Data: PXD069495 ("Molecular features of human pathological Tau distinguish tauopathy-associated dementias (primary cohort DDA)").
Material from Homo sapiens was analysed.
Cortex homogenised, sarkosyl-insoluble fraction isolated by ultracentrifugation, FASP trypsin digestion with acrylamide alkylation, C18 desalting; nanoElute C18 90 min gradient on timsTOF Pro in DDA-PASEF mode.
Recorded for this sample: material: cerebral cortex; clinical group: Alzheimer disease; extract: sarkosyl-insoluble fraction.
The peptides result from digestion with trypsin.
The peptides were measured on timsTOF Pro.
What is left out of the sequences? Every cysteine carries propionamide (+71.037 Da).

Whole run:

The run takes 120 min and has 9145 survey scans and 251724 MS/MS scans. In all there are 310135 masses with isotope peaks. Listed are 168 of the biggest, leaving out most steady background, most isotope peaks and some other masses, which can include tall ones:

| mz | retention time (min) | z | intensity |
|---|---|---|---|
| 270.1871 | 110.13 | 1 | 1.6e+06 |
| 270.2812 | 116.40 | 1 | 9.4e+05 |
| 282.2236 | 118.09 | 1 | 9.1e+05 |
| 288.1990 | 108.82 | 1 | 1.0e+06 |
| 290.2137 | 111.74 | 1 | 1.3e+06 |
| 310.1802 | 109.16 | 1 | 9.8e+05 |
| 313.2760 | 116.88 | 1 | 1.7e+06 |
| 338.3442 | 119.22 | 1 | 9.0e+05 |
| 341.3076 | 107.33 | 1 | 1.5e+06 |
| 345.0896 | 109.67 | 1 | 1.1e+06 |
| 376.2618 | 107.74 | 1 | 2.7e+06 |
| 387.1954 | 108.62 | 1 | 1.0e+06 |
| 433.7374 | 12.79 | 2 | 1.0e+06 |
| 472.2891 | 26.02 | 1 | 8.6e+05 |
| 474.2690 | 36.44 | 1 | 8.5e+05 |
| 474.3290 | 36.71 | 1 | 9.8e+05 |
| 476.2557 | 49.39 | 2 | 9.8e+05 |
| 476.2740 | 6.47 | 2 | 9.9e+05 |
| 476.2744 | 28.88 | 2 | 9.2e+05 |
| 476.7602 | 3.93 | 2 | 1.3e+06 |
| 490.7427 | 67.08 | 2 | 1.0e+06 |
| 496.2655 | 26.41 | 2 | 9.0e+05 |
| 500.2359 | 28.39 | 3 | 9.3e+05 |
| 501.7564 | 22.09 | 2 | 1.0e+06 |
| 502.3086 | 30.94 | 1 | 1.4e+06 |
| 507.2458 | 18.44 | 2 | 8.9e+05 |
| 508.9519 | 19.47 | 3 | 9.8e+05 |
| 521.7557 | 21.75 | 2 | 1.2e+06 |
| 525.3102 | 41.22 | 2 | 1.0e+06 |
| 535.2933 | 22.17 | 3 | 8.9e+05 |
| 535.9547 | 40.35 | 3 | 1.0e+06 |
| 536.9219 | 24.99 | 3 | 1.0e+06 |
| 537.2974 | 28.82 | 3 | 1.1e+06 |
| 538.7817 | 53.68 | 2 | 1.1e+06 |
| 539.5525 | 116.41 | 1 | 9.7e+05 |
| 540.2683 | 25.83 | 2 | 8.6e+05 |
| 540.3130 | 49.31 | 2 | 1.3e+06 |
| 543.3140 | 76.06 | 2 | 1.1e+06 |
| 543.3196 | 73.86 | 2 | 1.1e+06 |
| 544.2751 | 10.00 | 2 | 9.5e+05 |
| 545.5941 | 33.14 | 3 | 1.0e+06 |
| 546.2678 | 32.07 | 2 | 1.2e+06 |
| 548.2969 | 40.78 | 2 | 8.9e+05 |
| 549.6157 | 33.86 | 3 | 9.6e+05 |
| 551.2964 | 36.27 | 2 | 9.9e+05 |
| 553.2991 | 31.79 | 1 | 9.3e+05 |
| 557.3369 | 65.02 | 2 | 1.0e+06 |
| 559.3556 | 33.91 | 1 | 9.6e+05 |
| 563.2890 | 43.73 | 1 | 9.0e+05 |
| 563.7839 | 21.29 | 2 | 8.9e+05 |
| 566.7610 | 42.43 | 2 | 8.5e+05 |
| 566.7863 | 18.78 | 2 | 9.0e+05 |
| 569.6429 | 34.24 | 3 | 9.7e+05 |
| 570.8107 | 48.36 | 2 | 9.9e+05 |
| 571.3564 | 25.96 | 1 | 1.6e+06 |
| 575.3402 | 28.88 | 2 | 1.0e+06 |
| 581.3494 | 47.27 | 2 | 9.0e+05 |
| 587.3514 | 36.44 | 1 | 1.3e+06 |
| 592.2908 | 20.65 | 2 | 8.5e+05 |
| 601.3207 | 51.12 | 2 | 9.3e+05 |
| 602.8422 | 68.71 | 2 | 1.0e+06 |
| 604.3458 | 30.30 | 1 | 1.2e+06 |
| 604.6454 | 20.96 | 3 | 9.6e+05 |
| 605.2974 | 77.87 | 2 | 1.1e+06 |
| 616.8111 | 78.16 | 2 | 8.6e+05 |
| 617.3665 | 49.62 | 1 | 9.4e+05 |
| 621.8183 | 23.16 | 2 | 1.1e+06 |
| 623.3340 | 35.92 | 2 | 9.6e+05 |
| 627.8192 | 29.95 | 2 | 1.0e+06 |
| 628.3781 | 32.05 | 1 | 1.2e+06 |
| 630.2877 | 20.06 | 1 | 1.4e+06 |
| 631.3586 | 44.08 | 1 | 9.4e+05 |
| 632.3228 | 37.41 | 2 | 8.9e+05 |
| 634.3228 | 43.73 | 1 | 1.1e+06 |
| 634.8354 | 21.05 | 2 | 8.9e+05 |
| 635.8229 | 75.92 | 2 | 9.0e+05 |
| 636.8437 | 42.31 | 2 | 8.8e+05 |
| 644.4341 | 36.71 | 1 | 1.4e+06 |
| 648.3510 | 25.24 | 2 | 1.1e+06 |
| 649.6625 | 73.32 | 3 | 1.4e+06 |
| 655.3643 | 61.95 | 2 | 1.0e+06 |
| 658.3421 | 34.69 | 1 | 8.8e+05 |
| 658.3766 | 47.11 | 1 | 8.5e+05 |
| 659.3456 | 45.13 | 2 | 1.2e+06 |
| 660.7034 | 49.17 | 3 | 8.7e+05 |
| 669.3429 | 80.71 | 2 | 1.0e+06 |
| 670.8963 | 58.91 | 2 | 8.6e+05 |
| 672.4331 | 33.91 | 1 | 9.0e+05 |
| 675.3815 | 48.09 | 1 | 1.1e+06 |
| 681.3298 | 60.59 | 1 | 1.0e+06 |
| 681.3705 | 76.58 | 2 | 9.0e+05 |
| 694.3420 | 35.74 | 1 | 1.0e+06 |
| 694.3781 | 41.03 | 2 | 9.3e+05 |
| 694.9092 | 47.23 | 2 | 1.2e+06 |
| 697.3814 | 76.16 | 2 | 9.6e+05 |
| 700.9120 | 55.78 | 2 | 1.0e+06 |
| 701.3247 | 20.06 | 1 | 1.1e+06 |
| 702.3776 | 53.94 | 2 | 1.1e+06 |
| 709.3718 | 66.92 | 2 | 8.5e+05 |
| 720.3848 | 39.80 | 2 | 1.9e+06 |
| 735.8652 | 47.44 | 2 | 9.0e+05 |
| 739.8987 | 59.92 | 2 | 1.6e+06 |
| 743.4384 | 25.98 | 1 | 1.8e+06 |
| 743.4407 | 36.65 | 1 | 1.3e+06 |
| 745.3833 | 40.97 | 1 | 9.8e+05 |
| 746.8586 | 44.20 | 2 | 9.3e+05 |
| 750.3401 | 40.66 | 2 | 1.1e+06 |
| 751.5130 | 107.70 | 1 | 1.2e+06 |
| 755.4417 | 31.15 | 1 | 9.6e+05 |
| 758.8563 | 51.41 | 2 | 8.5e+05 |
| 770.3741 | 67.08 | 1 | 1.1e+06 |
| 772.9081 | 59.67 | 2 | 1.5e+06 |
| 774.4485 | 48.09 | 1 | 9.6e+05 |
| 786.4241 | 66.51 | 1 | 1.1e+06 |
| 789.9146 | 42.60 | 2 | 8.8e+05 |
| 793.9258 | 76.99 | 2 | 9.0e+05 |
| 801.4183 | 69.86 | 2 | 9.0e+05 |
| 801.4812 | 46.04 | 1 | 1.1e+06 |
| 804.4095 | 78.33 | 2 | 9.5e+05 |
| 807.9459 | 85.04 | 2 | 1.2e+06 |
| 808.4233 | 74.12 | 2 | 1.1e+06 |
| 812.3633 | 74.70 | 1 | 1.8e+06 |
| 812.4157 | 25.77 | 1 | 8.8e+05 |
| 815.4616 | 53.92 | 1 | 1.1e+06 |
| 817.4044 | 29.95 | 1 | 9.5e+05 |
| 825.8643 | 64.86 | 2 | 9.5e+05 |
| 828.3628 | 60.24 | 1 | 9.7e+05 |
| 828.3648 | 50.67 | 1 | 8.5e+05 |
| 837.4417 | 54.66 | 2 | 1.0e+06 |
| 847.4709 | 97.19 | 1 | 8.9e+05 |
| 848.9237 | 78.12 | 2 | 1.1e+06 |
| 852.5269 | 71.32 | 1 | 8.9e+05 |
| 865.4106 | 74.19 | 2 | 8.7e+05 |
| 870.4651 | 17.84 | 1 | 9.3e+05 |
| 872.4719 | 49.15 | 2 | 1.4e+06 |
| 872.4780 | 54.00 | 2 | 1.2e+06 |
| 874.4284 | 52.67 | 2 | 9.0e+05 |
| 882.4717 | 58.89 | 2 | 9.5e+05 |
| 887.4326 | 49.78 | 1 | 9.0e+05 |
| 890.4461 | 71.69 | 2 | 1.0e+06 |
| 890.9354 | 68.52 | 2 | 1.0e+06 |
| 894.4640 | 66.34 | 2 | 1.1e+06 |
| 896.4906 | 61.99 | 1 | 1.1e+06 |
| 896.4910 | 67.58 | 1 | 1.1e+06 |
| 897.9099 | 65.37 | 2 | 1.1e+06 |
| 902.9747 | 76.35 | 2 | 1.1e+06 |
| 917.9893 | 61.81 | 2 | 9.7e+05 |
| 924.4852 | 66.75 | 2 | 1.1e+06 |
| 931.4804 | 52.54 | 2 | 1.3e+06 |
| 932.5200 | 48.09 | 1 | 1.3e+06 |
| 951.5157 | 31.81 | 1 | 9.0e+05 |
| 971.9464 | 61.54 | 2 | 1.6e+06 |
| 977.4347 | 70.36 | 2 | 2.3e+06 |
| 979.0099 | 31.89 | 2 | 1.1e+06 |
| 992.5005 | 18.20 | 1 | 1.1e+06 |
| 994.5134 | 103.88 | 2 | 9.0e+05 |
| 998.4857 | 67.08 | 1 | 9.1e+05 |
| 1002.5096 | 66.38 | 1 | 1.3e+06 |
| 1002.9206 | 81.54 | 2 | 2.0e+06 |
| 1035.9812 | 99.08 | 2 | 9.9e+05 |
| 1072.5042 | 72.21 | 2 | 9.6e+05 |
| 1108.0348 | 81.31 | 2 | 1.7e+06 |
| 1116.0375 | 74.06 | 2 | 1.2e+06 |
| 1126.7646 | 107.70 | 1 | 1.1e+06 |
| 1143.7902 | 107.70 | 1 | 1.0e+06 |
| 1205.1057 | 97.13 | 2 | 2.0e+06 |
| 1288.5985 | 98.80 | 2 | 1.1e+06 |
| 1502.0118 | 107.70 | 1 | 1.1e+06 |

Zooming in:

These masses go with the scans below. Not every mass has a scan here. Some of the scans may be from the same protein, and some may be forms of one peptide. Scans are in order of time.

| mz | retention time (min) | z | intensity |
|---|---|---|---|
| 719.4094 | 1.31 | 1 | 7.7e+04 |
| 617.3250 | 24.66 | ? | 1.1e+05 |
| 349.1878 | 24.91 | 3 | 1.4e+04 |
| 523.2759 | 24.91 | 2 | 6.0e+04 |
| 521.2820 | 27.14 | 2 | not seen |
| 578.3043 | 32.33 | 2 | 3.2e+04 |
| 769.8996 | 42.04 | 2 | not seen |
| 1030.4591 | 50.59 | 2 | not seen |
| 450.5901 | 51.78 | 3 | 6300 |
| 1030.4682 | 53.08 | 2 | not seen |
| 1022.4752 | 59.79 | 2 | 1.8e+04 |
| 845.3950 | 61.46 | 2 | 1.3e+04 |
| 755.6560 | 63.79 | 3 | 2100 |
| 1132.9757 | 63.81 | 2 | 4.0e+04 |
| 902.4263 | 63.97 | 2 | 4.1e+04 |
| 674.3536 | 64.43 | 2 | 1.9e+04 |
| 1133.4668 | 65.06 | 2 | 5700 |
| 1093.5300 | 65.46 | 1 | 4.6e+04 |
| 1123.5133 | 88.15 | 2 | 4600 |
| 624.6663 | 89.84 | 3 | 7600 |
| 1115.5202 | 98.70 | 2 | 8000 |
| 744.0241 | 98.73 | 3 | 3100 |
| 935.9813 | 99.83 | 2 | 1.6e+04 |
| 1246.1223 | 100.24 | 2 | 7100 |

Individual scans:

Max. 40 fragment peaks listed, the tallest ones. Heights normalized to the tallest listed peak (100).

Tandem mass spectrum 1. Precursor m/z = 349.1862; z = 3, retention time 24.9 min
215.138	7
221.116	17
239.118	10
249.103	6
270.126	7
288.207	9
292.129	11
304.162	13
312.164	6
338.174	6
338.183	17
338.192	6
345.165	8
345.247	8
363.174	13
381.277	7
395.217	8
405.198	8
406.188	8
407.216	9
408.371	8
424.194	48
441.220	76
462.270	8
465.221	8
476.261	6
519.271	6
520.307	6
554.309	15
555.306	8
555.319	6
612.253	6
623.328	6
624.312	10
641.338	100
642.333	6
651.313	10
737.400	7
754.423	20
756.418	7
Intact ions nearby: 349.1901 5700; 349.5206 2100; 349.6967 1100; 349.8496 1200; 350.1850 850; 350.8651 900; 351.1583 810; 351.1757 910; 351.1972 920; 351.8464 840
Ranked matches:
1. YQLSIHER - 99%
Peaks accounted for:
215.138	7	unassigned
221.116	17	y3++
239.118	10	unassigned
249.103	6	unassigned
270.126	7	unassigned
288.207	9	unassigned
292.129	11	b2
304.162	13	y2
312.164	6	y5-H2O++
338.174	6	unassigned
338.183	17	SIH internal
338.192	6	unassigned
345.165	8	unassigned
345.247	8	unassigned
363.174	13	unassigned
381.277	7	unassigned
395.217	8	unassigned
405.198	8	unassigned
406.188	8	unassigned
407.216	9	unassigned
408.371	8	unassigned
424.194	48	y3-NH3
441.220	76	y3
462.270	8	unassigned
465.221	8	unassigned
476.261	6	unassigned
519.271	6	unassigned
520.307	6	unassigned
554.309	15	y4
555.306	8	unassigned
555.319	6	unassigned
612.253	6	unassigned
623.328	6	y5-H2O
624.312	10	y5-NH3
641.338	100	y5
642.333	6	unassigned
651.313	10	unassigned
737.400	7	y6-NH3
754.423	20	y6
756.418	7	unassigned

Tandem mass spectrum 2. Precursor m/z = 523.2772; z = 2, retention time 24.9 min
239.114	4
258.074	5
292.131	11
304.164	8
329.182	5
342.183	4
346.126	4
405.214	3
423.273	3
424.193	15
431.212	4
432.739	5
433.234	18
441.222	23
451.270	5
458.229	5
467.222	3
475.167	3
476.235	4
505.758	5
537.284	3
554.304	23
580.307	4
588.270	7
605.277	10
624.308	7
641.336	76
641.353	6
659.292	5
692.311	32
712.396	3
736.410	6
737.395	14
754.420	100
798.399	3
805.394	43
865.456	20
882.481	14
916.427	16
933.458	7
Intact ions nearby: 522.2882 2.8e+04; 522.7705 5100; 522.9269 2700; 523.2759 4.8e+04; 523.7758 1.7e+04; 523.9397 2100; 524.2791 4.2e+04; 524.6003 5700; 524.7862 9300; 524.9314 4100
The same neutral mass as scan 1, at another charge and at about the same time. Shared peaks include that scan's b2, y2, y3, y4, y5 and y6.
Ranked matches:
1. YQLSIHER - 99%
Peaks accounted for:
239.114	4	unassigned
258.074	5	unassigned
292.131	11	b2
304.164	8	y2
329.182	5	QLS internal
342.183	4	unassigned
346.126	4	unassigned
405.214	3	b3
423.273	3	unassigned
424.193	15	y3-NH3
431.212	4	unassigned
432.739	5	y7-H2O++
433.234	18	y7-NH3++
441.222	23	y3
451.270	5	LSIH internal
458.229	5	unassigned
467.222	3	SIHE internal
475.167	3	unassigned
476.235	4	unassigned
505.758	5	unassigned
537.284	3	y4-NH3
554.304	23	y4
580.307	4	unassigned
588.270	7	unassigned
605.277	10	unassigned
624.308	7	y5-NH3
641.336	76	y5
641.353	6	unassigned
659.292	5	unassigned
692.311	32	unassigned
712.396	3	unassigned
736.410	6	y6-H2O
737.395	14	y6-NH3
754.420	100	y6
798.399	3	unassigned
805.394	43	unassigned
865.456	20	y7-NH3
882.481	14	y7
916.427	16	unassigned
933.458	7	unassigned
Looks chimeric with: LQLSEEEAK/2 at m/z 523.78, with y4 = 476.24 | y5 = 605.28 | y6 = 692.31 | y7 = 805.39 | y8 = 933.46

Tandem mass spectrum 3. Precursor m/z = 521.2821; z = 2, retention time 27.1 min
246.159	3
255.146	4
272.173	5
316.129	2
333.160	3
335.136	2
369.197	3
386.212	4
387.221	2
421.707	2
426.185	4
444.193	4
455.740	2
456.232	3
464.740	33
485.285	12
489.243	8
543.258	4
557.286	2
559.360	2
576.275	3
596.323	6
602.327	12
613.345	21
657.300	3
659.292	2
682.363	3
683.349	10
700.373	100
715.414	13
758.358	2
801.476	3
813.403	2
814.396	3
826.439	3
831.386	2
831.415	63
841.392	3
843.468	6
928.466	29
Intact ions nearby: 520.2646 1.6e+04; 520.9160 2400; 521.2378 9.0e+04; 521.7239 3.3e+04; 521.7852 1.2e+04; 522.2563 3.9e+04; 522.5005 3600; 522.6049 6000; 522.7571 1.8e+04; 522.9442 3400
Ranked matches:
1. IPMSQVNPR - 99%
Peaks accounted for:
246.159	3	unassigned
255.146	4	y2-NH3
272.173	5	y2
316.129	2	unassigned
333.160	3	unassigned
335.136	2	unassigned
369.197	3	unassigned
386.212	4	y3
387.221	2	unassigned
421.707	2	unassigned
426.185	4	unassigned
444.193	4	PMSQ internal
455.740	2	y8-H2O++
456.232	3	y8-NH3++
464.740	33	y8++
485.285	12	y4
489.243	8	unassigned
543.258	4	unassigned
557.286	2	b5
559.360	2	unassigned
576.275	3	unassigned
596.323	6	y5-NH3
602.327	12	unassigned
613.345	21	y5
657.300	3	unassigned
659.292	2	unassigned
682.363	3	y6-H2O
683.349	10	y6-NH3
700.373	100	y6
715.414	13	unassigned
758.358	2	unassigned
801.476	3	unassigned
813.403	2	y7-H2O
814.396	3	y7-NH3
826.439	3	unassigned
831.386	2	unassigned
831.415	63	y7
841.392	3	unassigned
843.468	6	unassigned
928.466	29	y8

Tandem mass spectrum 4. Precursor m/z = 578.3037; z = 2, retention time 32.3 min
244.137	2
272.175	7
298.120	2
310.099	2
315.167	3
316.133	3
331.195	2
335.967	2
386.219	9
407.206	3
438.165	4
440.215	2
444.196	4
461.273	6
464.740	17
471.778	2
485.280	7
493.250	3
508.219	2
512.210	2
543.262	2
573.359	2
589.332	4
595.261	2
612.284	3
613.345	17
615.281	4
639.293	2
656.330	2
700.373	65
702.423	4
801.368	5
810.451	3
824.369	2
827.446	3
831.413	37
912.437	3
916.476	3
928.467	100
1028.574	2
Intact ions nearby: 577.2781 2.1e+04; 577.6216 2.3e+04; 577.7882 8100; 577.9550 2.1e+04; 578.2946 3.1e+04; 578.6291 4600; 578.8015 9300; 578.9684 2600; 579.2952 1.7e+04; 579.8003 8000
Relative to scan 3, the neutral mass is about 114.04 Da heavier. The peaks in common include that scan's y2, y3, y4, y5, y6, y7, y8 and y8++.
Ranked matches:
1. NIPMSQVNPR - 99%
Peaks accounted for:
244.137	2	unassigned
272.175	7	y2
298.120	2	PMS-H2O internal
310.099	2	unassigned
315.167	3	SQV internal
316.133	3	PMS internal
331.195	2	unassigned
335.967	2	unassigned
386.219	9	y3
407.206	3	y7-H2O++
438.165	4	unassigned
440.215	2	unassigned
444.196	4	PMSQ internal
461.273	6	unassigned
464.740	17	y8++
471.778	2	unassigned
485.280	7	y4
493.250	3	unassigned
508.219	2	unassigned
512.210	2	unassigned
543.262	2	b5
573.359	2	unassigned
589.332	4	unassigned
595.261	2	unassigned
612.284	3	unassigned
613.345	17	y5
615.281	4	unassigned
639.293	2	unassigned
656.330	2	unassigned
700.373	65	y6
702.423	4	unassigned
801.368	5	unassigned
810.451	3	unassigned
824.369	2	unassigned
827.446	3	unassigned
831.413	37	y7
912.437	3	unassigned
916.476	3	unassigned
928.467	100	y8
1028.574	2	unassigned

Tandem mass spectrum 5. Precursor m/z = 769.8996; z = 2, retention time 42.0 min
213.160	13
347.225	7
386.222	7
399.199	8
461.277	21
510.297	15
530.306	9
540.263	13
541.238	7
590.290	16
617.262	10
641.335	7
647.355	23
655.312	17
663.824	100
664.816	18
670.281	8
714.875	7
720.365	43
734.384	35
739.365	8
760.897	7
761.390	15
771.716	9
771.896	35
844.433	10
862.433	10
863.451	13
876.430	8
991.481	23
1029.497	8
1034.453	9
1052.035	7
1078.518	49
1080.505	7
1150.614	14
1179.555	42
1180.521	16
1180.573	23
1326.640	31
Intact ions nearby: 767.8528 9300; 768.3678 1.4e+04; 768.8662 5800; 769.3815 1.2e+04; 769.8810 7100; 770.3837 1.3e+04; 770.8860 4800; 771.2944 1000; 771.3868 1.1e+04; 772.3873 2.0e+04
Ranked matches:
1. VLFTSEQSHYSIK - 99%
Peaks accounted for:
213.160	13	b2
347.225	7	y3
386.222	7	unassigned
399.199	8	unassigned
461.277	21	b4
510.297	15	y4
530.306	9	b5-H2O
540.263	13	unassigned
541.238	7	unassigned
590.290	16	y10++
617.262	10	unassigned
641.335	7	unassigned
647.355	23	y5
655.312	17	y11-NH3++
663.824	100	y11++
664.816	18	unassigned
670.281	8	unassigned
714.875	7	unassigned
720.365	43	y12++
734.384	35	y6
739.365	8	unassigned
760.897	7	p-H2O++
761.390	15	p-NH3++
771.716	9	unassigned
771.896	35	unassigned
844.433	10	y7-H2O
862.433	10	y7
863.451	13	unassigned
876.430	8	unassigned
991.481	23	y8
1029.497	8	b9
1034.453	9	unassigned
1052.035	7	unassigned
1078.518	49	y9
1080.505	7	unassigned
1150.614	14	unassigned
1179.555	42	y10
1180.521	16	unassigned
1180.573	23	unassigned
1326.640	31	y11

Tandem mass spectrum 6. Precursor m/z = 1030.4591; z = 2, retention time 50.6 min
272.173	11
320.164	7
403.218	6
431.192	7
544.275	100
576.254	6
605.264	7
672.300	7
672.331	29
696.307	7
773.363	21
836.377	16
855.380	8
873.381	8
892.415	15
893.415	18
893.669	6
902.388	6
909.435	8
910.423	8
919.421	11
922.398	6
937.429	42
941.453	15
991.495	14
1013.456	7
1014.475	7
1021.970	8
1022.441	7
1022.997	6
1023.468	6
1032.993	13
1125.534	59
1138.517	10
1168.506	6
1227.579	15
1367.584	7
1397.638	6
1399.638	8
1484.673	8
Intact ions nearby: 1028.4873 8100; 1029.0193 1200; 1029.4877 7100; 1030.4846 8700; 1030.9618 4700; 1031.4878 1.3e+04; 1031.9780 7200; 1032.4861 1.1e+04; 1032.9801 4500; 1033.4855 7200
Ranked matches:
1. ALMMESGTTM[Oxidation]VGYQPQGDK - 90%
Peaks accounted for:
272.173	11	unassigned
320.164	7	VGY internal
403.218	6	unassigned
431.192	7	unassigned
544.275	100	y5
576.254	6	b5
605.264	7	unassigned
672.300	7	unassigned
672.331	29	y6
696.307	7	unassigned
773.363	21	unassigned
836.377	16	unassigned
855.380	8	unassigned
873.381	8	unassigned
892.415	15	y8
893.415	18	unassigned
893.669	6	unassigned
902.388	6	unassigned
909.435	8	unassigned
910.423	8	unassigned
919.421	11	unassigned
922.398	6	b9
937.429	42	unassigned
941.453	15	unassigned
991.495	14	y9
1013.456	7	unassigned
1014.475	7	unassigned
1021.970	8	unassigned
1022.441	7	unassigned
1022.997	6	unassigned
1023.468	6	unassigned
1032.993	13	unassigned
1125.534	59	unassigned
1138.517	10	y10
1168.506	6	b11
1227.579	15	unassigned
1367.584	7	unassigned
1397.638	6	y13
1399.638	8	unassigned
1484.673	8	y14

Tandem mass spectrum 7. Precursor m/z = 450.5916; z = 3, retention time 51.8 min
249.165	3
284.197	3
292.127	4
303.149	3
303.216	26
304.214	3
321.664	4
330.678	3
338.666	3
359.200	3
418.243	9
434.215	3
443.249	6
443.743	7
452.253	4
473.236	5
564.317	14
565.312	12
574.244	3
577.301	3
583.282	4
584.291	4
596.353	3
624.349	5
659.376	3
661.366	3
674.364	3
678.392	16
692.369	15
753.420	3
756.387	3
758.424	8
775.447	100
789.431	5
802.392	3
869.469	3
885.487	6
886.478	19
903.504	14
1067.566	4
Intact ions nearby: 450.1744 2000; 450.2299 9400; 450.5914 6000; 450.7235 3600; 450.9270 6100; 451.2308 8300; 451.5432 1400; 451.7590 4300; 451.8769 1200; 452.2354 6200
Ranked matches:
1. AVLYQPLFDKR - 99%
Peaks accounted for:
249.165	3	unassigned
284.197	3	b3
292.127	4	YQ internal
303.149	3	unassigned
303.216	26	y2
304.214	3	unassigned
321.664	4	unassigned
330.678	3	unassigned
338.666	3	unassigned
359.200	3	unassigned
418.243	9	y3
434.215	3	unassigned
443.249	6	y7-H2O++
443.743	7	y7-NH3++
452.253	4	y7++
473.236	5	PLFD internal
564.317	14	unassigned
565.312	12	y4
574.244	3	unassigned
577.301	3	unassigned
583.282	4	unassigned
584.291	4	unassigned
596.353	3	unassigned
624.349	5	unassigned
659.376	3	unassigned
661.366	3	y5-NH3
674.364	3	unassigned
678.392	16	y5
692.369	15	unassigned
753.420	3	unassigned
756.387	3	unassigned
758.424	8	y6-NH3
775.447	100	y6
789.431	5	unassigned
802.392	3	unassigned
869.469	3	unassigned
885.487	6	y7-H2O
886.478	19	y7-NH3
903.504	14	y7
1067.566	4	unassigned

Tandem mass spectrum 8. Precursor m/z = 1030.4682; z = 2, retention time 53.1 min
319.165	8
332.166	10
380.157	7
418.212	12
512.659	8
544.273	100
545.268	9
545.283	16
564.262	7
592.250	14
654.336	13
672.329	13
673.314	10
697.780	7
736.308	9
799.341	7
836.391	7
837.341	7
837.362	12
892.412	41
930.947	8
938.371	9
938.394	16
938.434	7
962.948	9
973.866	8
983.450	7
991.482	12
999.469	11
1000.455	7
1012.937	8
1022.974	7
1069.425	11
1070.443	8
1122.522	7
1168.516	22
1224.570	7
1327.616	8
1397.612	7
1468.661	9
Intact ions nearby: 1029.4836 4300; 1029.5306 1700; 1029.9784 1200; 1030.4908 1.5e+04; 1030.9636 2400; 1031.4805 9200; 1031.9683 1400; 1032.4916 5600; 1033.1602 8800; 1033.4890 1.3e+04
Same precursor as scan 6, but 2 min later. A modification may sit on another residue here, which would move the fragments between the two sites. The peaks in common include scan 6's b11, y5, y6, y8 and y9.
Ranked matches:
1. ALM[Oxidation]MESGTTMVGYQPQGDK - 80%
2. ALMM[Oxidation]ESGTTMVGYQPQGDK - 15%
The peaks do not settle the modification site.
Peaks accounted for under the best match:
319.165	8	y3
332.166	10	b3
380.157	7	unassigned
418.212	12	unassigned
512.659	8	unassigned
544.273	100	y5
545.268	9	unassigned
545.283	16	unassigned
564.262	7	unassigned
592.250	14	b5
654.336	13	unassigned
672.329	13	y6
673.314	10	unassigned
697.780	7	unassigned
736.308	9	b7
799.341	7	unassigned
836.391	7	unassigned
837.341	7	b8
837.362	12	unassigned
892.412	41	y8
930.947	8	unassigned
938.371	9	unassigned
938.394	16	b9
938.434	7	unassigned
962.948	9	unassigned
973.866	8	unassigned
983.450	7	unassigned
991.482	12	y9
999.469	11	unassigned
1000.455	7	unassigned
1012.937	8	unassigned
1022.974	7	unassigned
1069.425	11	b10
1070.443	8	unassigned
1122.522	7	y10
1168.516	22	b11
1224.570	7	unassigned
1327.616	8	unassigned
1397.612	7	unassigned
1468.661	9	y14

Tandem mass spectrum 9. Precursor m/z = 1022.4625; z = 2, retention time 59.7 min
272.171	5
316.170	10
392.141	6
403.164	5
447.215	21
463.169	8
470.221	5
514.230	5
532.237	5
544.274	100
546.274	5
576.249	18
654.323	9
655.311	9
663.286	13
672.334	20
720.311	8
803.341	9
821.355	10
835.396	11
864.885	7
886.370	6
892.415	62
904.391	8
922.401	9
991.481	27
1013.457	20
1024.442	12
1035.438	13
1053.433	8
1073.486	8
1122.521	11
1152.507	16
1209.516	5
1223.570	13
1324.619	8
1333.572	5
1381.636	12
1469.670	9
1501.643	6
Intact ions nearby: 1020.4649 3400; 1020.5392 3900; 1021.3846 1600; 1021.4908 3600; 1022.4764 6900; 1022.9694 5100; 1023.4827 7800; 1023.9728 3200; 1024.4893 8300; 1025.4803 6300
Compared with scan 6, this peptide measures about 15.99 Da lighter. Recurring here: that scan's b5, b9, y5, y6, y8 and y9. Shifted by that mass: scan 6's b11 to 1152.51, y10 to 1122.52, y13 to 1381.64.
Ranked matches:
1. ALMMESGTTMVGYQPQGDK - 99%
Peaks accounted for:
272.171	5	unassigned
316.170	10	b3
392.141	6	unassigned
403.164	5	unassigned
447.215	21	b4
463.169	8	unassigned
470.221	5	unassigned
514.230	5	unassigned
532.237	5	unassigned
544.274	100	y5
546.274	5	unassigned
576.249	18	b5
654.323	9	y6-H2O
655.311	9	y6-NH3
663.286	13	b6
672.334	20	y6
720.311	8	b7
803.341	9	b8-H2O
821.355	10	b8
835.396	11	y7
864.885	7	y16++
886.370	6	unassigned
892.415	62	y8
904.391	8	b9-H2O
922.401	9	b9
991.481	27	y9
1013.457	20	p-H2O++
1024.442	12	unassigned
1035.438	13	b10-H2O
1053.433	8	b10
1073.486	8	unassigned
1122.521	11	y10
1152.507	16	b11
1209.516	5	b12
1223.570	13	y11
1324.619	8	y12
1333.572	5	unassigned
1381.636	12	y13
1469.670	9	unassigned
1501.643	6	unassigned

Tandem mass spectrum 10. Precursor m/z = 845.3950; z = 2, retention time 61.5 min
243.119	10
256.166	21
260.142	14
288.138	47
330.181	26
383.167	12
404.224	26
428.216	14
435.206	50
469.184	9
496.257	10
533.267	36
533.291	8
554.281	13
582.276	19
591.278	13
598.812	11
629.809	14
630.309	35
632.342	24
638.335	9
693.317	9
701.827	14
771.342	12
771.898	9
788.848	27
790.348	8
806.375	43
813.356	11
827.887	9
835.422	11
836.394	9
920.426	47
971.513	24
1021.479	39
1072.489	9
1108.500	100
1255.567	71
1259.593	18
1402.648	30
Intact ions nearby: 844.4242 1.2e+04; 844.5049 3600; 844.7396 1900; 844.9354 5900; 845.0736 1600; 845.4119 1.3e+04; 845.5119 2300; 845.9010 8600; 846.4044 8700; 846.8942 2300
Ranked matches:
1. ICFFSTNCVEGTAR - 99%
Peaks accounted for:
243.119	10	unassigned
256.166	21	unassigned
260.142	14	a2
288.138	47	b2
330.181	26	y3-NH3
383.167	12	unassigned
404.224	26	y4
428.216	14	unassigned
435.206	50	b3
469.184	9	unassigned
496.257	10	unassigned
533.267	36	y5
533.291	8	unassigned
554.281	13	a4
582.276	19	b4
591.278	13	unassigned
598.812	11	unassigned
629.809	14	unassigned
630.309	35	unassigned
632.342	24	y6
638.335	9	unassigned
693.317	9	y12-NH3++
701.827	14	y12++
771.342	12	unassigned
771.898	9	unassigned
788.848	27	y13++
790.348	8	unassigned
806.375	43	y7
813.356	11	unassigned
827.887	9	unassigned
835.422	11	unassigned
836.394	9	p-H2O++
920.426	47	y8
971.513	24	unassigned
1021.479	39	y9
1072.489	9	unassigned
1108.500	100	y10
1255.567	71	y11
1259.593	18	unassigned
1402.648	30	y12

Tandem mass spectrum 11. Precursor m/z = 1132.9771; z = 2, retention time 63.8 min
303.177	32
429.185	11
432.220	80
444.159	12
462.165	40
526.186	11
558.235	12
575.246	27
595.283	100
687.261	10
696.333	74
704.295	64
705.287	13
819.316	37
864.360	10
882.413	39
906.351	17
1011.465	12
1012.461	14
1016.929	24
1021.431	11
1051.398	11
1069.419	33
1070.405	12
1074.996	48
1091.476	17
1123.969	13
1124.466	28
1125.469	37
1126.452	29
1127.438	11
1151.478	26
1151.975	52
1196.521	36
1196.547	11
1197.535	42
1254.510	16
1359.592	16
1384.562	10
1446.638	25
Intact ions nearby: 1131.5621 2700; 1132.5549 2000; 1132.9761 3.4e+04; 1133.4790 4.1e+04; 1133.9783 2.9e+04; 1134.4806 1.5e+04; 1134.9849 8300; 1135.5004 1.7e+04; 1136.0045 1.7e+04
Ranked matches:
1. TMNDLEDSYGQEWTYEQR - 99%
Peaks accounted for:
303.177	32	y2
429.185	11	unassigned
432.220	80	y3
444.159	12	b4-H2O
462.165	40	b4
526.186	11	unassigned
558.235	12	unassigned
575.246	27	b5
595.283	100	y4
687.261	10	b6-NH3
696.333	74	y5
704.295	64	b6
705.287	13	unassigned
819.316	37	b7
864.360	10	unassigned
882.413	39	y6
906.351	17	b8
1011.465	12	y7
1012.461	14	y7 isotope
1016.929	24	y16++
1021.431	11	unassigned
1051.398	11	b9-H2O
1069.419	33	b9
1070.405	12	unassigned
1074.996	48	unassigned
1091.476	17	unassigned
1123.969	13	p-H2O++
1124.466	28	p-NH3++
1125.469	37	unassigned
1126.452	29	b10
1127.438	11	unassigned
1151.478	26	unassigned
1151.975	52	unassigned
1196.521	36	y9
1196.547	11	unassigned
1197.535	42	unassigned
1254.510	16	b11
1359.592	16	y10
1384.562	10	unassigned
1446.638	25	y11

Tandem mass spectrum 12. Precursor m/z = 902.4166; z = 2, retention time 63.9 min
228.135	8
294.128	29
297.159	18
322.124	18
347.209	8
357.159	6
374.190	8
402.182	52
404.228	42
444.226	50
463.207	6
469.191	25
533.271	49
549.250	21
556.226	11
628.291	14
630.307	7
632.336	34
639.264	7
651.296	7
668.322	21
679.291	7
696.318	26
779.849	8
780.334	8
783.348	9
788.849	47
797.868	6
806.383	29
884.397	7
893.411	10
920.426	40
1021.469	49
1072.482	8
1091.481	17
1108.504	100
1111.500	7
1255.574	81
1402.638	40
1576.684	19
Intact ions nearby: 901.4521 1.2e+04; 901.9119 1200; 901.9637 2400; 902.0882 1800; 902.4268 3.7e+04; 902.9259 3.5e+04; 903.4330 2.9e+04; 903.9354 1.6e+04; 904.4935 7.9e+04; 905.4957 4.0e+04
Relative to scan 10, the neutral mass is about 114.04 Da heavier. Shared peaks include scan 10's y6, y7, y8, y9, y10, y11, y12 and y13++. Shifted by that mass: scan 10's b2 to 402.18 (b3 here), b3 to 549.25 (b4 here), b4 to 696.32 (b5 here).
Ranked matches:
1. NICFFSTNCVEGTAR - 99%
Peaks accounted for:
228.135	8	b2
294.128	29	CF-CO internal
297.159	18	unassigned
322.124	18	CF internal
347.209	8	y3
357.159	6	unassigned
374.190	8	a3
402.182	52	b3
404.228	42	y4
444.226	50	unassigned
463.207	6	unassigned
469.191	25	CFF internal
533.271	49	y5
549.250	21	b4
556.226	11	CFFS internal
628.291	14	y11++
630.307	7	unassigned
632.336	34	y6
639.264	7	unassigned
651.296	7	unassigned
668.322	21	a5
679.291	7	b5-NH3
696.318	26	b5
779.849	8	y13-H2O++
780.334	8	y13-NH3++
783.348	9	b6
788.849	47	y13++
797.868	6	unassigned
806.383	29	y7
884.397	7	b7
893.411	10	p-H2O++
920.426	40	y8
1021.469	49	y9
1072.482	8	unassigned
1091.481	17	y10-NH3
1108.504	100	y10
1111.500	7	unassigned
1255.574	81	y11
1402.638	40	y12
1576.684	19	y13

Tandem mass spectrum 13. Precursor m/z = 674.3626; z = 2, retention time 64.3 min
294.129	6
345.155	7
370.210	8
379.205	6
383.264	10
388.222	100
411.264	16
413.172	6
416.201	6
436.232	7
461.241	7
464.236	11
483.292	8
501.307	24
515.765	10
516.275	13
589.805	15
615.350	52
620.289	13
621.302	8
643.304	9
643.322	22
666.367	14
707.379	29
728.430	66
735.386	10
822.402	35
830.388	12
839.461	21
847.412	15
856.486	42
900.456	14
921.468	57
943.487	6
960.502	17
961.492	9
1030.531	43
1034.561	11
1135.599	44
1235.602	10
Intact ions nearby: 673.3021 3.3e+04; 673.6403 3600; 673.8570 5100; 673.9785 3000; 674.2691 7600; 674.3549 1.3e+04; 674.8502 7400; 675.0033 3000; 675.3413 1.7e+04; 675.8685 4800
Ranked matches:
1. LGFCQLNLPSGK - 99%
Peaks accounted for:
294.129	6	unassigned
345.155	7	unassigned
370.210	8	y4-H2O
379.205	6	unassigned
383.264	10	unassigned
388.222	100	y4
411.264	16	unassigned
413.172	6	unassigned
416.201	6	unassigned
436.232	7	unassigned
461.241	7	unassigned
464.236	11	unassigned
483.292	8	y5-H2O
501.307	24	y5
515.765	10	y9++
516.275	13	unassigned
589.805	15	unassigned
615.350	52	y6
620.289	13	b5
621.302	8	unassigned
643.304	9	unassigned
643.322	22	unassigned
666.367	14	unassigned
707.379	29	unassigned
728.430	66	y7
735.386	10	unassigned
822.402	35	unassigned
830.388	12	b7-NH3
839.461	21	y8-NH3
847.412	15	b7
856.486	42	y8
900.456	14	unassigned
921.468	57	unassigned
943.487	6	b8-NH3
960.502	17	b8
961.492	9	unassigned
1030.531	43	y9
1034.561	11	unassigned
1135.599	44	unassigned
1235.602	10	unassigned

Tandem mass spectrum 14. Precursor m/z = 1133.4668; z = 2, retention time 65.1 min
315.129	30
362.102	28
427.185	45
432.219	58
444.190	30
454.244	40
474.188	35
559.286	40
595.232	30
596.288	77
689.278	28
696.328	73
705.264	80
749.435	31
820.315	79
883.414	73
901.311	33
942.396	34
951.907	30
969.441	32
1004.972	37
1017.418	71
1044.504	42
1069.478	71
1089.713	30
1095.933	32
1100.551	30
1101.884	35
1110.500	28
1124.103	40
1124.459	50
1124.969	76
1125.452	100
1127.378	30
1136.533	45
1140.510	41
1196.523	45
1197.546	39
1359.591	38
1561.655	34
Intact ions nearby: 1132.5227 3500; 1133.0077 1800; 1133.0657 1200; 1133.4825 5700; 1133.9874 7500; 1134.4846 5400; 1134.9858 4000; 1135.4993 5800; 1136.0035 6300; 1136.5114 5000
Relative to scan 11, the neutral mass is about 0.98 Da heavier. The peaks in common include that scan's y3, y5, y9 and y10. Moved by the same mass, divided by the ion's charge: scan 11's b6 to 705.26, y16++ to 1017.42.
Ranked matches:
1. TMN[Deamidated]DLEDSYGQEWTYEQR - 75%
Peaks accounted for:
315.129	30	GQE internal
362.102	28	MN[Deamidated]D internal
427.185	45	unassigned
432.219	58	y3
444.190	30	QEW internal
454.244	40	unassigned
474.188	35	unassigned
559.286	40	unassigned
595.232	30	unassigned
596.288	77	unassigned
689.278	28	unassigned
696.328	73	y5
705.264	80	b6
749.435	31	unassigned
820.315	79	unassigned
883.414	73	unassigned
901.311	33	unassigned
942.396	34	unassigned
951.907	30	unassigned
969.441	32	unassigned
1004.972	37	unassigned
1017.418	71	y16++
1044.504	42	unassigned
1069.478	71	unassigned
1089.713	30	unassigned
1095.933	32	unassigned
1100.551	30	unassigned
1101.884	35	unassigned
1110.500	28	unassigned
1124.103	40	unassigned
1124.459	50	p-H2O++
1124.969	76	p-H2O++ isotope
1125.452	100	unassigned
1127.378	30	unassigned
1136.533	45	unassigned
1140.510	41	unassigned
1196.523	45	y9
1197.546	39	unassigned
1359.591	38	y10
1561.655	34	y12

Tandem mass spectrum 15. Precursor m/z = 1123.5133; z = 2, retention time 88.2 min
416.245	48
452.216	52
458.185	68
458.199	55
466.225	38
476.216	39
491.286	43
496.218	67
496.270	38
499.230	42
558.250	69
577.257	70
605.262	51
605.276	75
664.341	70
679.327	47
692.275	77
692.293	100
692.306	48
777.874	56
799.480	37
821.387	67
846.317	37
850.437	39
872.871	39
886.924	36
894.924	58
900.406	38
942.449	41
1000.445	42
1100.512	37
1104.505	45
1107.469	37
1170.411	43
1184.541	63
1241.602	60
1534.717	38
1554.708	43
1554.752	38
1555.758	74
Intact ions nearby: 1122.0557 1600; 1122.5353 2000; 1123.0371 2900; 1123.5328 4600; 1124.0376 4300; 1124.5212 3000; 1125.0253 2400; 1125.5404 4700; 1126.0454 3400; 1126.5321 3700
Ranked matches:
1. DGDGIFSPGGAISNMYSIM[Oxidation]AAR - 55%
2. DGDGIFSPGGAISNM[Oxidation]YSIMAAR - 5%
The peaks do not settle the modification site.
Peaks accounted for under the best match:
416.245	48	unassigned
452.216	52	unassigned
458.185	68	b5
458.199	55	unassigned
466.225	38	unassigned
476.216	39	unassigned
491.286	43	unassigned
496.218	67	unassigned
496.270	38	unassigned
499.230	42	unassigned
558.250	69	unassigned
577.257	70	a6
605.262	51	b6
605.276	75	unassigned
664.341	70	y6
679.327	47	unassigned
692.275	77	unassigned
692.293	100	b7
692.306	48	unassigned
777.874	56	y15++
799.480	37	unassigned
821.387	67	y16++
846.317	37	unassigned
850.437	39	unassigned
872.871	39	unassigned
886.924	36	unassigned
894.924	58	y17++
900.406	38	unassigned
942.449	41	y18-H2O++
1000.445	42	unassigned
1100.512	37	unassigned
1104.505	45	unassigned
1107.469	37	unassigned
1170.411	43	unassigned
1184.541	63	unassigned
1241.602	60	unassigned
1534.717	38	unassigned
1554.708	43	unassigned
1554.752	38	y15
1555.758	74	unassigned

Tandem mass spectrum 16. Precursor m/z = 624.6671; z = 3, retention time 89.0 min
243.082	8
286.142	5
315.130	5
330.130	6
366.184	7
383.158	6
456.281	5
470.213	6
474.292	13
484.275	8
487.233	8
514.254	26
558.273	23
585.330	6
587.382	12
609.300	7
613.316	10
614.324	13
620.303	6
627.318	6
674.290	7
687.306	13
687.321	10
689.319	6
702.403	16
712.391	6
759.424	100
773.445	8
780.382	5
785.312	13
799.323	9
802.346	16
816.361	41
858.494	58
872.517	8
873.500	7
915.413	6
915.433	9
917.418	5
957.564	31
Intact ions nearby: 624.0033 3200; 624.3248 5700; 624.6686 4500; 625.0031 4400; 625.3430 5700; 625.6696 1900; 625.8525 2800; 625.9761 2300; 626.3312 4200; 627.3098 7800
Ranked matches:
1. MQINAEEVVVGDLVEVK - 99%
Peaks accounted for:
243.082	8	b2-NH3
286.142	5	GDL internal
315.130	5	NAE internal
330.130	6	AEE internal
366.184	7	unassigned
383.158	6	unassigned
456.281	5	y4-H2O
470.213	6	b4-NH3
474.292	13	y4
484.275	8	unassigned
487.233	8	b4
514.254	26	unassigned
558.273	23	b5
585.330	6	unassigned
587.382	12	y5
609.300	7	unassigned
613.316	10	unassigned
614.324	13	unassigned
620.303	6	unassigned
627.318	6	unassigned
674.290	7	unassigned
687.306	13	b6
687.321	10	unassigned
689.319	6	unassigned
702.403	16	y6
712.391	6	unassigned
759.424	100	y7
773.445	8	unassigned
780.382	5	unassigned
785.312	13	unassigned
799.323	9	b7-NH3
802.346	16	unassigned
816.361	41	b7
858.494	58	y8
872.517	8	unassigned
873.500	7	unassigned
915.413	6	unassigned
915.433	9	b8
917.418	5	unassigned
957.564	31	y9

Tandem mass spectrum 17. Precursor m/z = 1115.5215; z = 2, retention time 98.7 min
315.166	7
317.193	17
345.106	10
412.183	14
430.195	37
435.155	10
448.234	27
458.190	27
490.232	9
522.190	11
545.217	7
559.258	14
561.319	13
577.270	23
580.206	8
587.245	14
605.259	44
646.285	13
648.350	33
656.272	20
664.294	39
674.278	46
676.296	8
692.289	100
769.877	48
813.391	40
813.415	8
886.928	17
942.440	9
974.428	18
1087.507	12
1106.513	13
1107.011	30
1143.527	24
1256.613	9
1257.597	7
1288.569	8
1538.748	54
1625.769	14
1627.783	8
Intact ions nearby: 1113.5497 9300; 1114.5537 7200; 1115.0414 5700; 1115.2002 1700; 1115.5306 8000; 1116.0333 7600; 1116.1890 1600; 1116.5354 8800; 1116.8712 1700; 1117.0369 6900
Ranked matches:
1. DGDGIFSPGGAISNMYSIMAAR - 99%
Peaks accounted for:
315.166	7	ISN internal
317.193	17	y3
345.106	10	b4
412.183	14	unassigned
430.195	37	a5
435.155	10	unassigned
448.234	27	y4
458.190	27	b5
490.232	9	unassigned
522.190	11	unassigned
545.217	7	unassigned
559.258	14	unassigned
561.319	13	y5
577.270	23	unassigned
580.206	8	unassigned
587.245	14	b6-H2O
605.259	44	b6
646.285	13	unassigned
648.350	33	y6
656.272	20	unassigned
664.294	39	a7
674.278	46	b7-H2O
676.296	8	unassigned
692.289	100	b7
769.877	48	y15++
813.391	40	y16++
813.415	8	unassigned
886.928	17	y17++
942.440	9	unassigned
974.428	18	b11
1087.507	12	b12
1106.513	13	p-H2O++
1107.011	30	p-NH3++
1143.527	24	y10
1256.613	9	y11
1257.597	7	unassigned
1288.569	8	b14
1538.748	54	y15
1625.769	14	y16
1627.783	8	unassigned

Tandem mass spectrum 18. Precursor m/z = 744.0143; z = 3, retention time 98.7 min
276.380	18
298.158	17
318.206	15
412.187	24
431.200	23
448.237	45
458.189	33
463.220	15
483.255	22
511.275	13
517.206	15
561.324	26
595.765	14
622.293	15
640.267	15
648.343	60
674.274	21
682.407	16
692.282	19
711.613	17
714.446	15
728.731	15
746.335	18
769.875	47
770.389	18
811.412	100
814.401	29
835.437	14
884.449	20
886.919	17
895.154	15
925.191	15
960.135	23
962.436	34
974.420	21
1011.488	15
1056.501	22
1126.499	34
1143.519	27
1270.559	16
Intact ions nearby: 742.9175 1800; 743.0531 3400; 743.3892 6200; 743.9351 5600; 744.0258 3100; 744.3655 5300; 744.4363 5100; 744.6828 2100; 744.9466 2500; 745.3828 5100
The same neutral mass as scan 17, in a different charge state and at about the same time. The peaks in common include scan 17's b7, b11, y4, y5, y6, y10, y15++ and y17++.
Ranked matches:
1. DGDGIFSPGGAISNMYSIMAAR - 90%
Peaks accounted for:
276.380	18	unassigned
298.158	17	unassigned
318.206	15	unassigned
412.187	24	unassigned
431.200	23	y4-NH3
448.237	45	y4
458.189	33	b5
463.220	15	y8-NH3++
483.255	22	PGGAIS internal
511.275	13	unassigned
517.206	15	unassigned
561.324	26	y5
595.765	14	unassigned
622.293	15	unassigned
640.267	15	unassigned
648.343	60	y6
674.274	21	b7-H2O
682.407	16	unassigned
692.282	19	b7
711.613	17	unassigned
714.446	15	unassigned
728.731	15	unassigned
746.335	18	unassigned
769.875	47	y15++
770.389	18	unassigned
811.412	100	y7
814.401	29	unassigned
835.437	14	unassigned
884.449	20	unassigned
886.919	17	y17++
895.154	15	unassigned
925.191	15	unassigned
960.135	23	unassigned
962.436	34	unassigned
974.420	21	b11
1011.488	15	unassigned
1056.501	22	y9
1126.499	34	y10-NH3
1143.519	27	y10
1270.559	16	b14-H2O

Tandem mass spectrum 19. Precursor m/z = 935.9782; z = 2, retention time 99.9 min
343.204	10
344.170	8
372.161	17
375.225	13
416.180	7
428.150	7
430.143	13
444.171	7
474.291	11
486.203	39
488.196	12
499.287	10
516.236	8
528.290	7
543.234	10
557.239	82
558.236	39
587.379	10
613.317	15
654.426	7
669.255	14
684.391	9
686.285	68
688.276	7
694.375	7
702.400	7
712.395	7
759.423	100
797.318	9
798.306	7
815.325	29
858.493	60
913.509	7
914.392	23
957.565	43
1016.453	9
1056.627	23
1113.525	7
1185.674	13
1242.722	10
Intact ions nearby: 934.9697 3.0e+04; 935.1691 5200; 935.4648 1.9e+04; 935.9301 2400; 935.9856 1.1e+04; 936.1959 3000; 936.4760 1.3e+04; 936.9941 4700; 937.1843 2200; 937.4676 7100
Against scan 16, this peptide measures about 1.04 Da lighter. Shared peaks include that scan's y4, y5, y6, y7, y8 and y9. Shifted by that mass: scan 16's b4 to 486.20, b5 to 557.24, b7 to 815.33, b8 to 914.39.
Ranked matches:
1. M[Oxidation]Q[Ammonia-loss]INAEEVVVGDLVEVK - 60%
2. M[Oxidation]QIN[Ammonia-loss]AEEVVVGDLVEVK - 10%
The peaks do not settle the modification site.
Peaks accounted for under the best match:
343.204	10	unassigned
344.170	8	a3
372.161	17	b3
375.225	13	y3
416.180	7	unassigned
428.150	7	unassigned
430.143	13	unassigned
444.171	7	NAEE internal
474.291	11	y4
486.203	39	b4
488.196	12	unassigned
499.287	10	unassigned
516.236	8	unassigned
528.290	7	unassigned
543.234	10	unassigned
557.239	82	b5
558.236	39	unassigned
587.379	10	y5
613.317	15	unassigned
654.426	7	unassigned
669.255	14	b6-NH3
684.391	9	y6-H2O
686.285	68	b6
688.276	7	unassigned
694.375	7	unassigned
702.400	7	y6
712.395	7	unassigned
759.423	100	y7
797.318	9	b7-H2O
798.306	7	b7-NH3
815.325	29	b7
858.493	60	y8
913.509	7	unassigned
914.392	23	b8
957.565	43	y9
1016.453	9	unassigned
1056.627	23	y10
1113.525	7	unassigned
1185.674	13	y11
1242.722	10	unassigned

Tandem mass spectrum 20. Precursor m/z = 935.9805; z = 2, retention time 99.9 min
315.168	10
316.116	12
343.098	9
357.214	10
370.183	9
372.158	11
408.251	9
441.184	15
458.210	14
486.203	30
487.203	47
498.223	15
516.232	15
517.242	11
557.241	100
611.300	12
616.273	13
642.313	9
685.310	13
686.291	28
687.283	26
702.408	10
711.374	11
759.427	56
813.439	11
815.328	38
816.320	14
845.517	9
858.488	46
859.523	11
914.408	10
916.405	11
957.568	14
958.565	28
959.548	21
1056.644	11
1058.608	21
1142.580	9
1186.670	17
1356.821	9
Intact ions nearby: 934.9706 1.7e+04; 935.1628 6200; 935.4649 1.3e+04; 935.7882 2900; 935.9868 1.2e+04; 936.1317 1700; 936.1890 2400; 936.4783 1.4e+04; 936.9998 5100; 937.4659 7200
Compared with scan 16, the neutral mass is about 1.03 Da lighter. The peaks in common include that scan's y6, y7, y8 and y9. Shifted by that mass: that scan's b4 to 486.20, b5 to 557.24, b7 to 815.33, b8 to 914.41.
Ranked matches:
1. M[Oxidation]Q[Ammonia-loss]INAEEVVVGDLVEVK - 55%
2. M[Oxidation]QIN[Ammonia-loss]AEEVVVGDLVEVK - 15%
The peaks do not settle the modification site.
Peaks accounted for under the best match:
315.168	10	unassigned
316.116	12	unassigned
343.098	9	unassigned
357.214	10	y3-H2O
370.183	9	unassigned
372.158	11	b3
408.251	9	unassigned
441.184	15	unassigned
458.210	14	a4
486.203	30	b4
487.203	47	unassigned
498.223	15	unassigned
516.232	15	unassigned
517.242	11	unassigned
557.241	100	b5
611.300	12	unassigned
616.273	13	unassigned
642.313	9	unassigned
685.310	13	unassigned
686.291	28	b6
687.283	26	unassigned
702.408	10	y6
711.374	11	unassigned
759.427	56	y7
813.439	11	unassigned
815.328	38	b7
816.320	14	unassigned
845.517	9	unassigned
858.488	46	y8
859.523	11	unassigned
914.408	10	b8
916.405	11	unassigned
957.568	14	y9
958.565	28	unassigned
959.548	21	unassigned
1056.644	11	y10
1058.608	21	unassigned
1142.580	9	unassigned
1186.670	17	unassigned
1356.821	9	unassigned

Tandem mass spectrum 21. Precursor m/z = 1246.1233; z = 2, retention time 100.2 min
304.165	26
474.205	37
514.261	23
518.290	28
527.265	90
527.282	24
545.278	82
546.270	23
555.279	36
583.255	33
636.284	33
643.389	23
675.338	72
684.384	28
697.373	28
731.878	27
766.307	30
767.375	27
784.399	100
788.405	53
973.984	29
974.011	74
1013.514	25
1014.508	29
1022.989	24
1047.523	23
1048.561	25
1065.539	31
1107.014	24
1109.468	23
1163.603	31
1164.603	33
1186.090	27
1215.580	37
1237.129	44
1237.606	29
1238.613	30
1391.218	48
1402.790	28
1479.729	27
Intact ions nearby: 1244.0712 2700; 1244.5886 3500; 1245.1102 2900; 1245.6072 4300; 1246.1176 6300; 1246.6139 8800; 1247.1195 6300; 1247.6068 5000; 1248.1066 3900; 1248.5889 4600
Ranked matches:
1. MVISNPAATQSDIDFLIEEIER - 90%
Peaks accounted for:
304.165	26	y2
474.205	37	unassigned
514.261	23	unassigned
518.290	28	unassigned
527.265	90	b5-H2O
527.282	24	unassigned
545.278	82	b5
546.270	23	unassigned
555.279	36	unassigned
583.255	33	unassigned
636.284	33	unassigned
643.389	23	unassigned
675.338	72	y5
684.384	28	unassigned
697.373	28	unassigned
731.878	27	unassigned
766.307	30	unassigned
767.375	27	b8-NH3
784.399	100	b8
788.405	53	y6
973.984	29	y17++
974.011	74	unassigned
1013.514	25	b10
1014.508	29	unassigned
1022.989	24	unassigned
1047.523	23	unassigned
1048.561	25	y8
1065.539	31	y19-H2O++
1107.014	24	unassigned
1109.468	23	unassigned
1163.603	31	y9
1164.603	33	y9 isotope
1186.090	27	unassigned
1215.580	37	b12
1237.129	44	p-H2O++
1237.606	29	p-NH3++
1238.613	30	unassigned
1391.218	48	unassigned
1402.790	28	unassigned
1479.729	27	unassigned

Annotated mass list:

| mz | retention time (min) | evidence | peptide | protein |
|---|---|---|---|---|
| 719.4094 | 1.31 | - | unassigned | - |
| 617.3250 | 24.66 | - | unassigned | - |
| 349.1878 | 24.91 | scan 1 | YQLSIHER | ATP1A2 |
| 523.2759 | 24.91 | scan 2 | YQLSIHER | ATP1A2 |
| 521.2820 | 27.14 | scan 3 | IPMSQVNPR | ATP1A2 |
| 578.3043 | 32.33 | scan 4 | NIPMSQVNPR | ATP1A2 |
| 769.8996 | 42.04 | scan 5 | VLFTSEQSHYSIK | GAD1 |
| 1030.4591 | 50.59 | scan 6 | ALMMESGTTM[Oxidation]VGYQPQGDK | GAD1 |
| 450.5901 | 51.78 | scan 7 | AVLYQPLFDKR | NAP1L1 |
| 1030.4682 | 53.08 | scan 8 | ALM[Oxidation]MESGTTMVGYQPQGDK (site uncertain) | GAD1 |
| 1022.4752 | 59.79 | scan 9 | ALMMESGTTMVGYQPQGDK | GAD1 |
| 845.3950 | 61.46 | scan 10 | ICFFSTNCVEGTAR | ATP1A2 (or a close relative) |
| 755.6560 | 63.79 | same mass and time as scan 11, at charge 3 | TMNDLEDSYGQEWTYEQR | ATP1A2 |
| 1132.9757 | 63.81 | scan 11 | TMNDLEDSYGQEWTYEQR | ATP1A2 |
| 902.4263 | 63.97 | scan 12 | NICFFSTNCVEGTAR | ATP1A2 (or a close relative) |
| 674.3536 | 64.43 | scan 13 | LGFCQLNLPSGK | ATP1A2 |
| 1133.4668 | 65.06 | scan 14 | TMN[Deamidated]DLEDSYGQEWTYEQR (uncertain) | ATP1A2, if the peptide is right |
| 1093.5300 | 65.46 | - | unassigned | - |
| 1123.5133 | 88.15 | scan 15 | DGDGIFSPGGAISNMYSIM[Oxidation]AAR (uncertain) | GAD1, if the peptide is right |
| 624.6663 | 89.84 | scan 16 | MQINAEEVVVGDLVEVK | ATP1A2 |
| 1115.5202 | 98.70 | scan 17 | DGDGIFSPGGAISNMYSIMAAR | GAD1 |
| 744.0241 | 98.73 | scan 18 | DGDGIFSPGGAISNMYSIMAAR | GAD1 |
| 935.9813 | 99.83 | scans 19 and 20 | M[Oxidation]Q[Ammonia-loss]INAEEVVVGDLVEVK (uncertain) | ATP1A2, if the peptide is right |
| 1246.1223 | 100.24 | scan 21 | MVISNPAATQSDIDFLIEEIER | GAD1 |

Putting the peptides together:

- Scans 1, 2, 3, 4, 10, 11, 12, 13 and 16: 8 peptides of Sodium/potassium-transporting ATPase subunit alpha-2 (ATP1A2, P50993). These scans cover residues 176-192, 239-253, 486-493, 550-561, 646-655 and 891-908 of its 1020 residues. 2 of the peptides could also come from a close relative. Scans 14, 19 and 20 may belong here too.
- Scans 5, 6, 8, 9, 17, 18 and 21: 4 peptides of Glutamate decarboxylase 1 (GAD1, Q99259). These scans cover residues 243-264, 283-295, 544-562 and 568-589 of its 594 residues. Scan 15 may belong here too.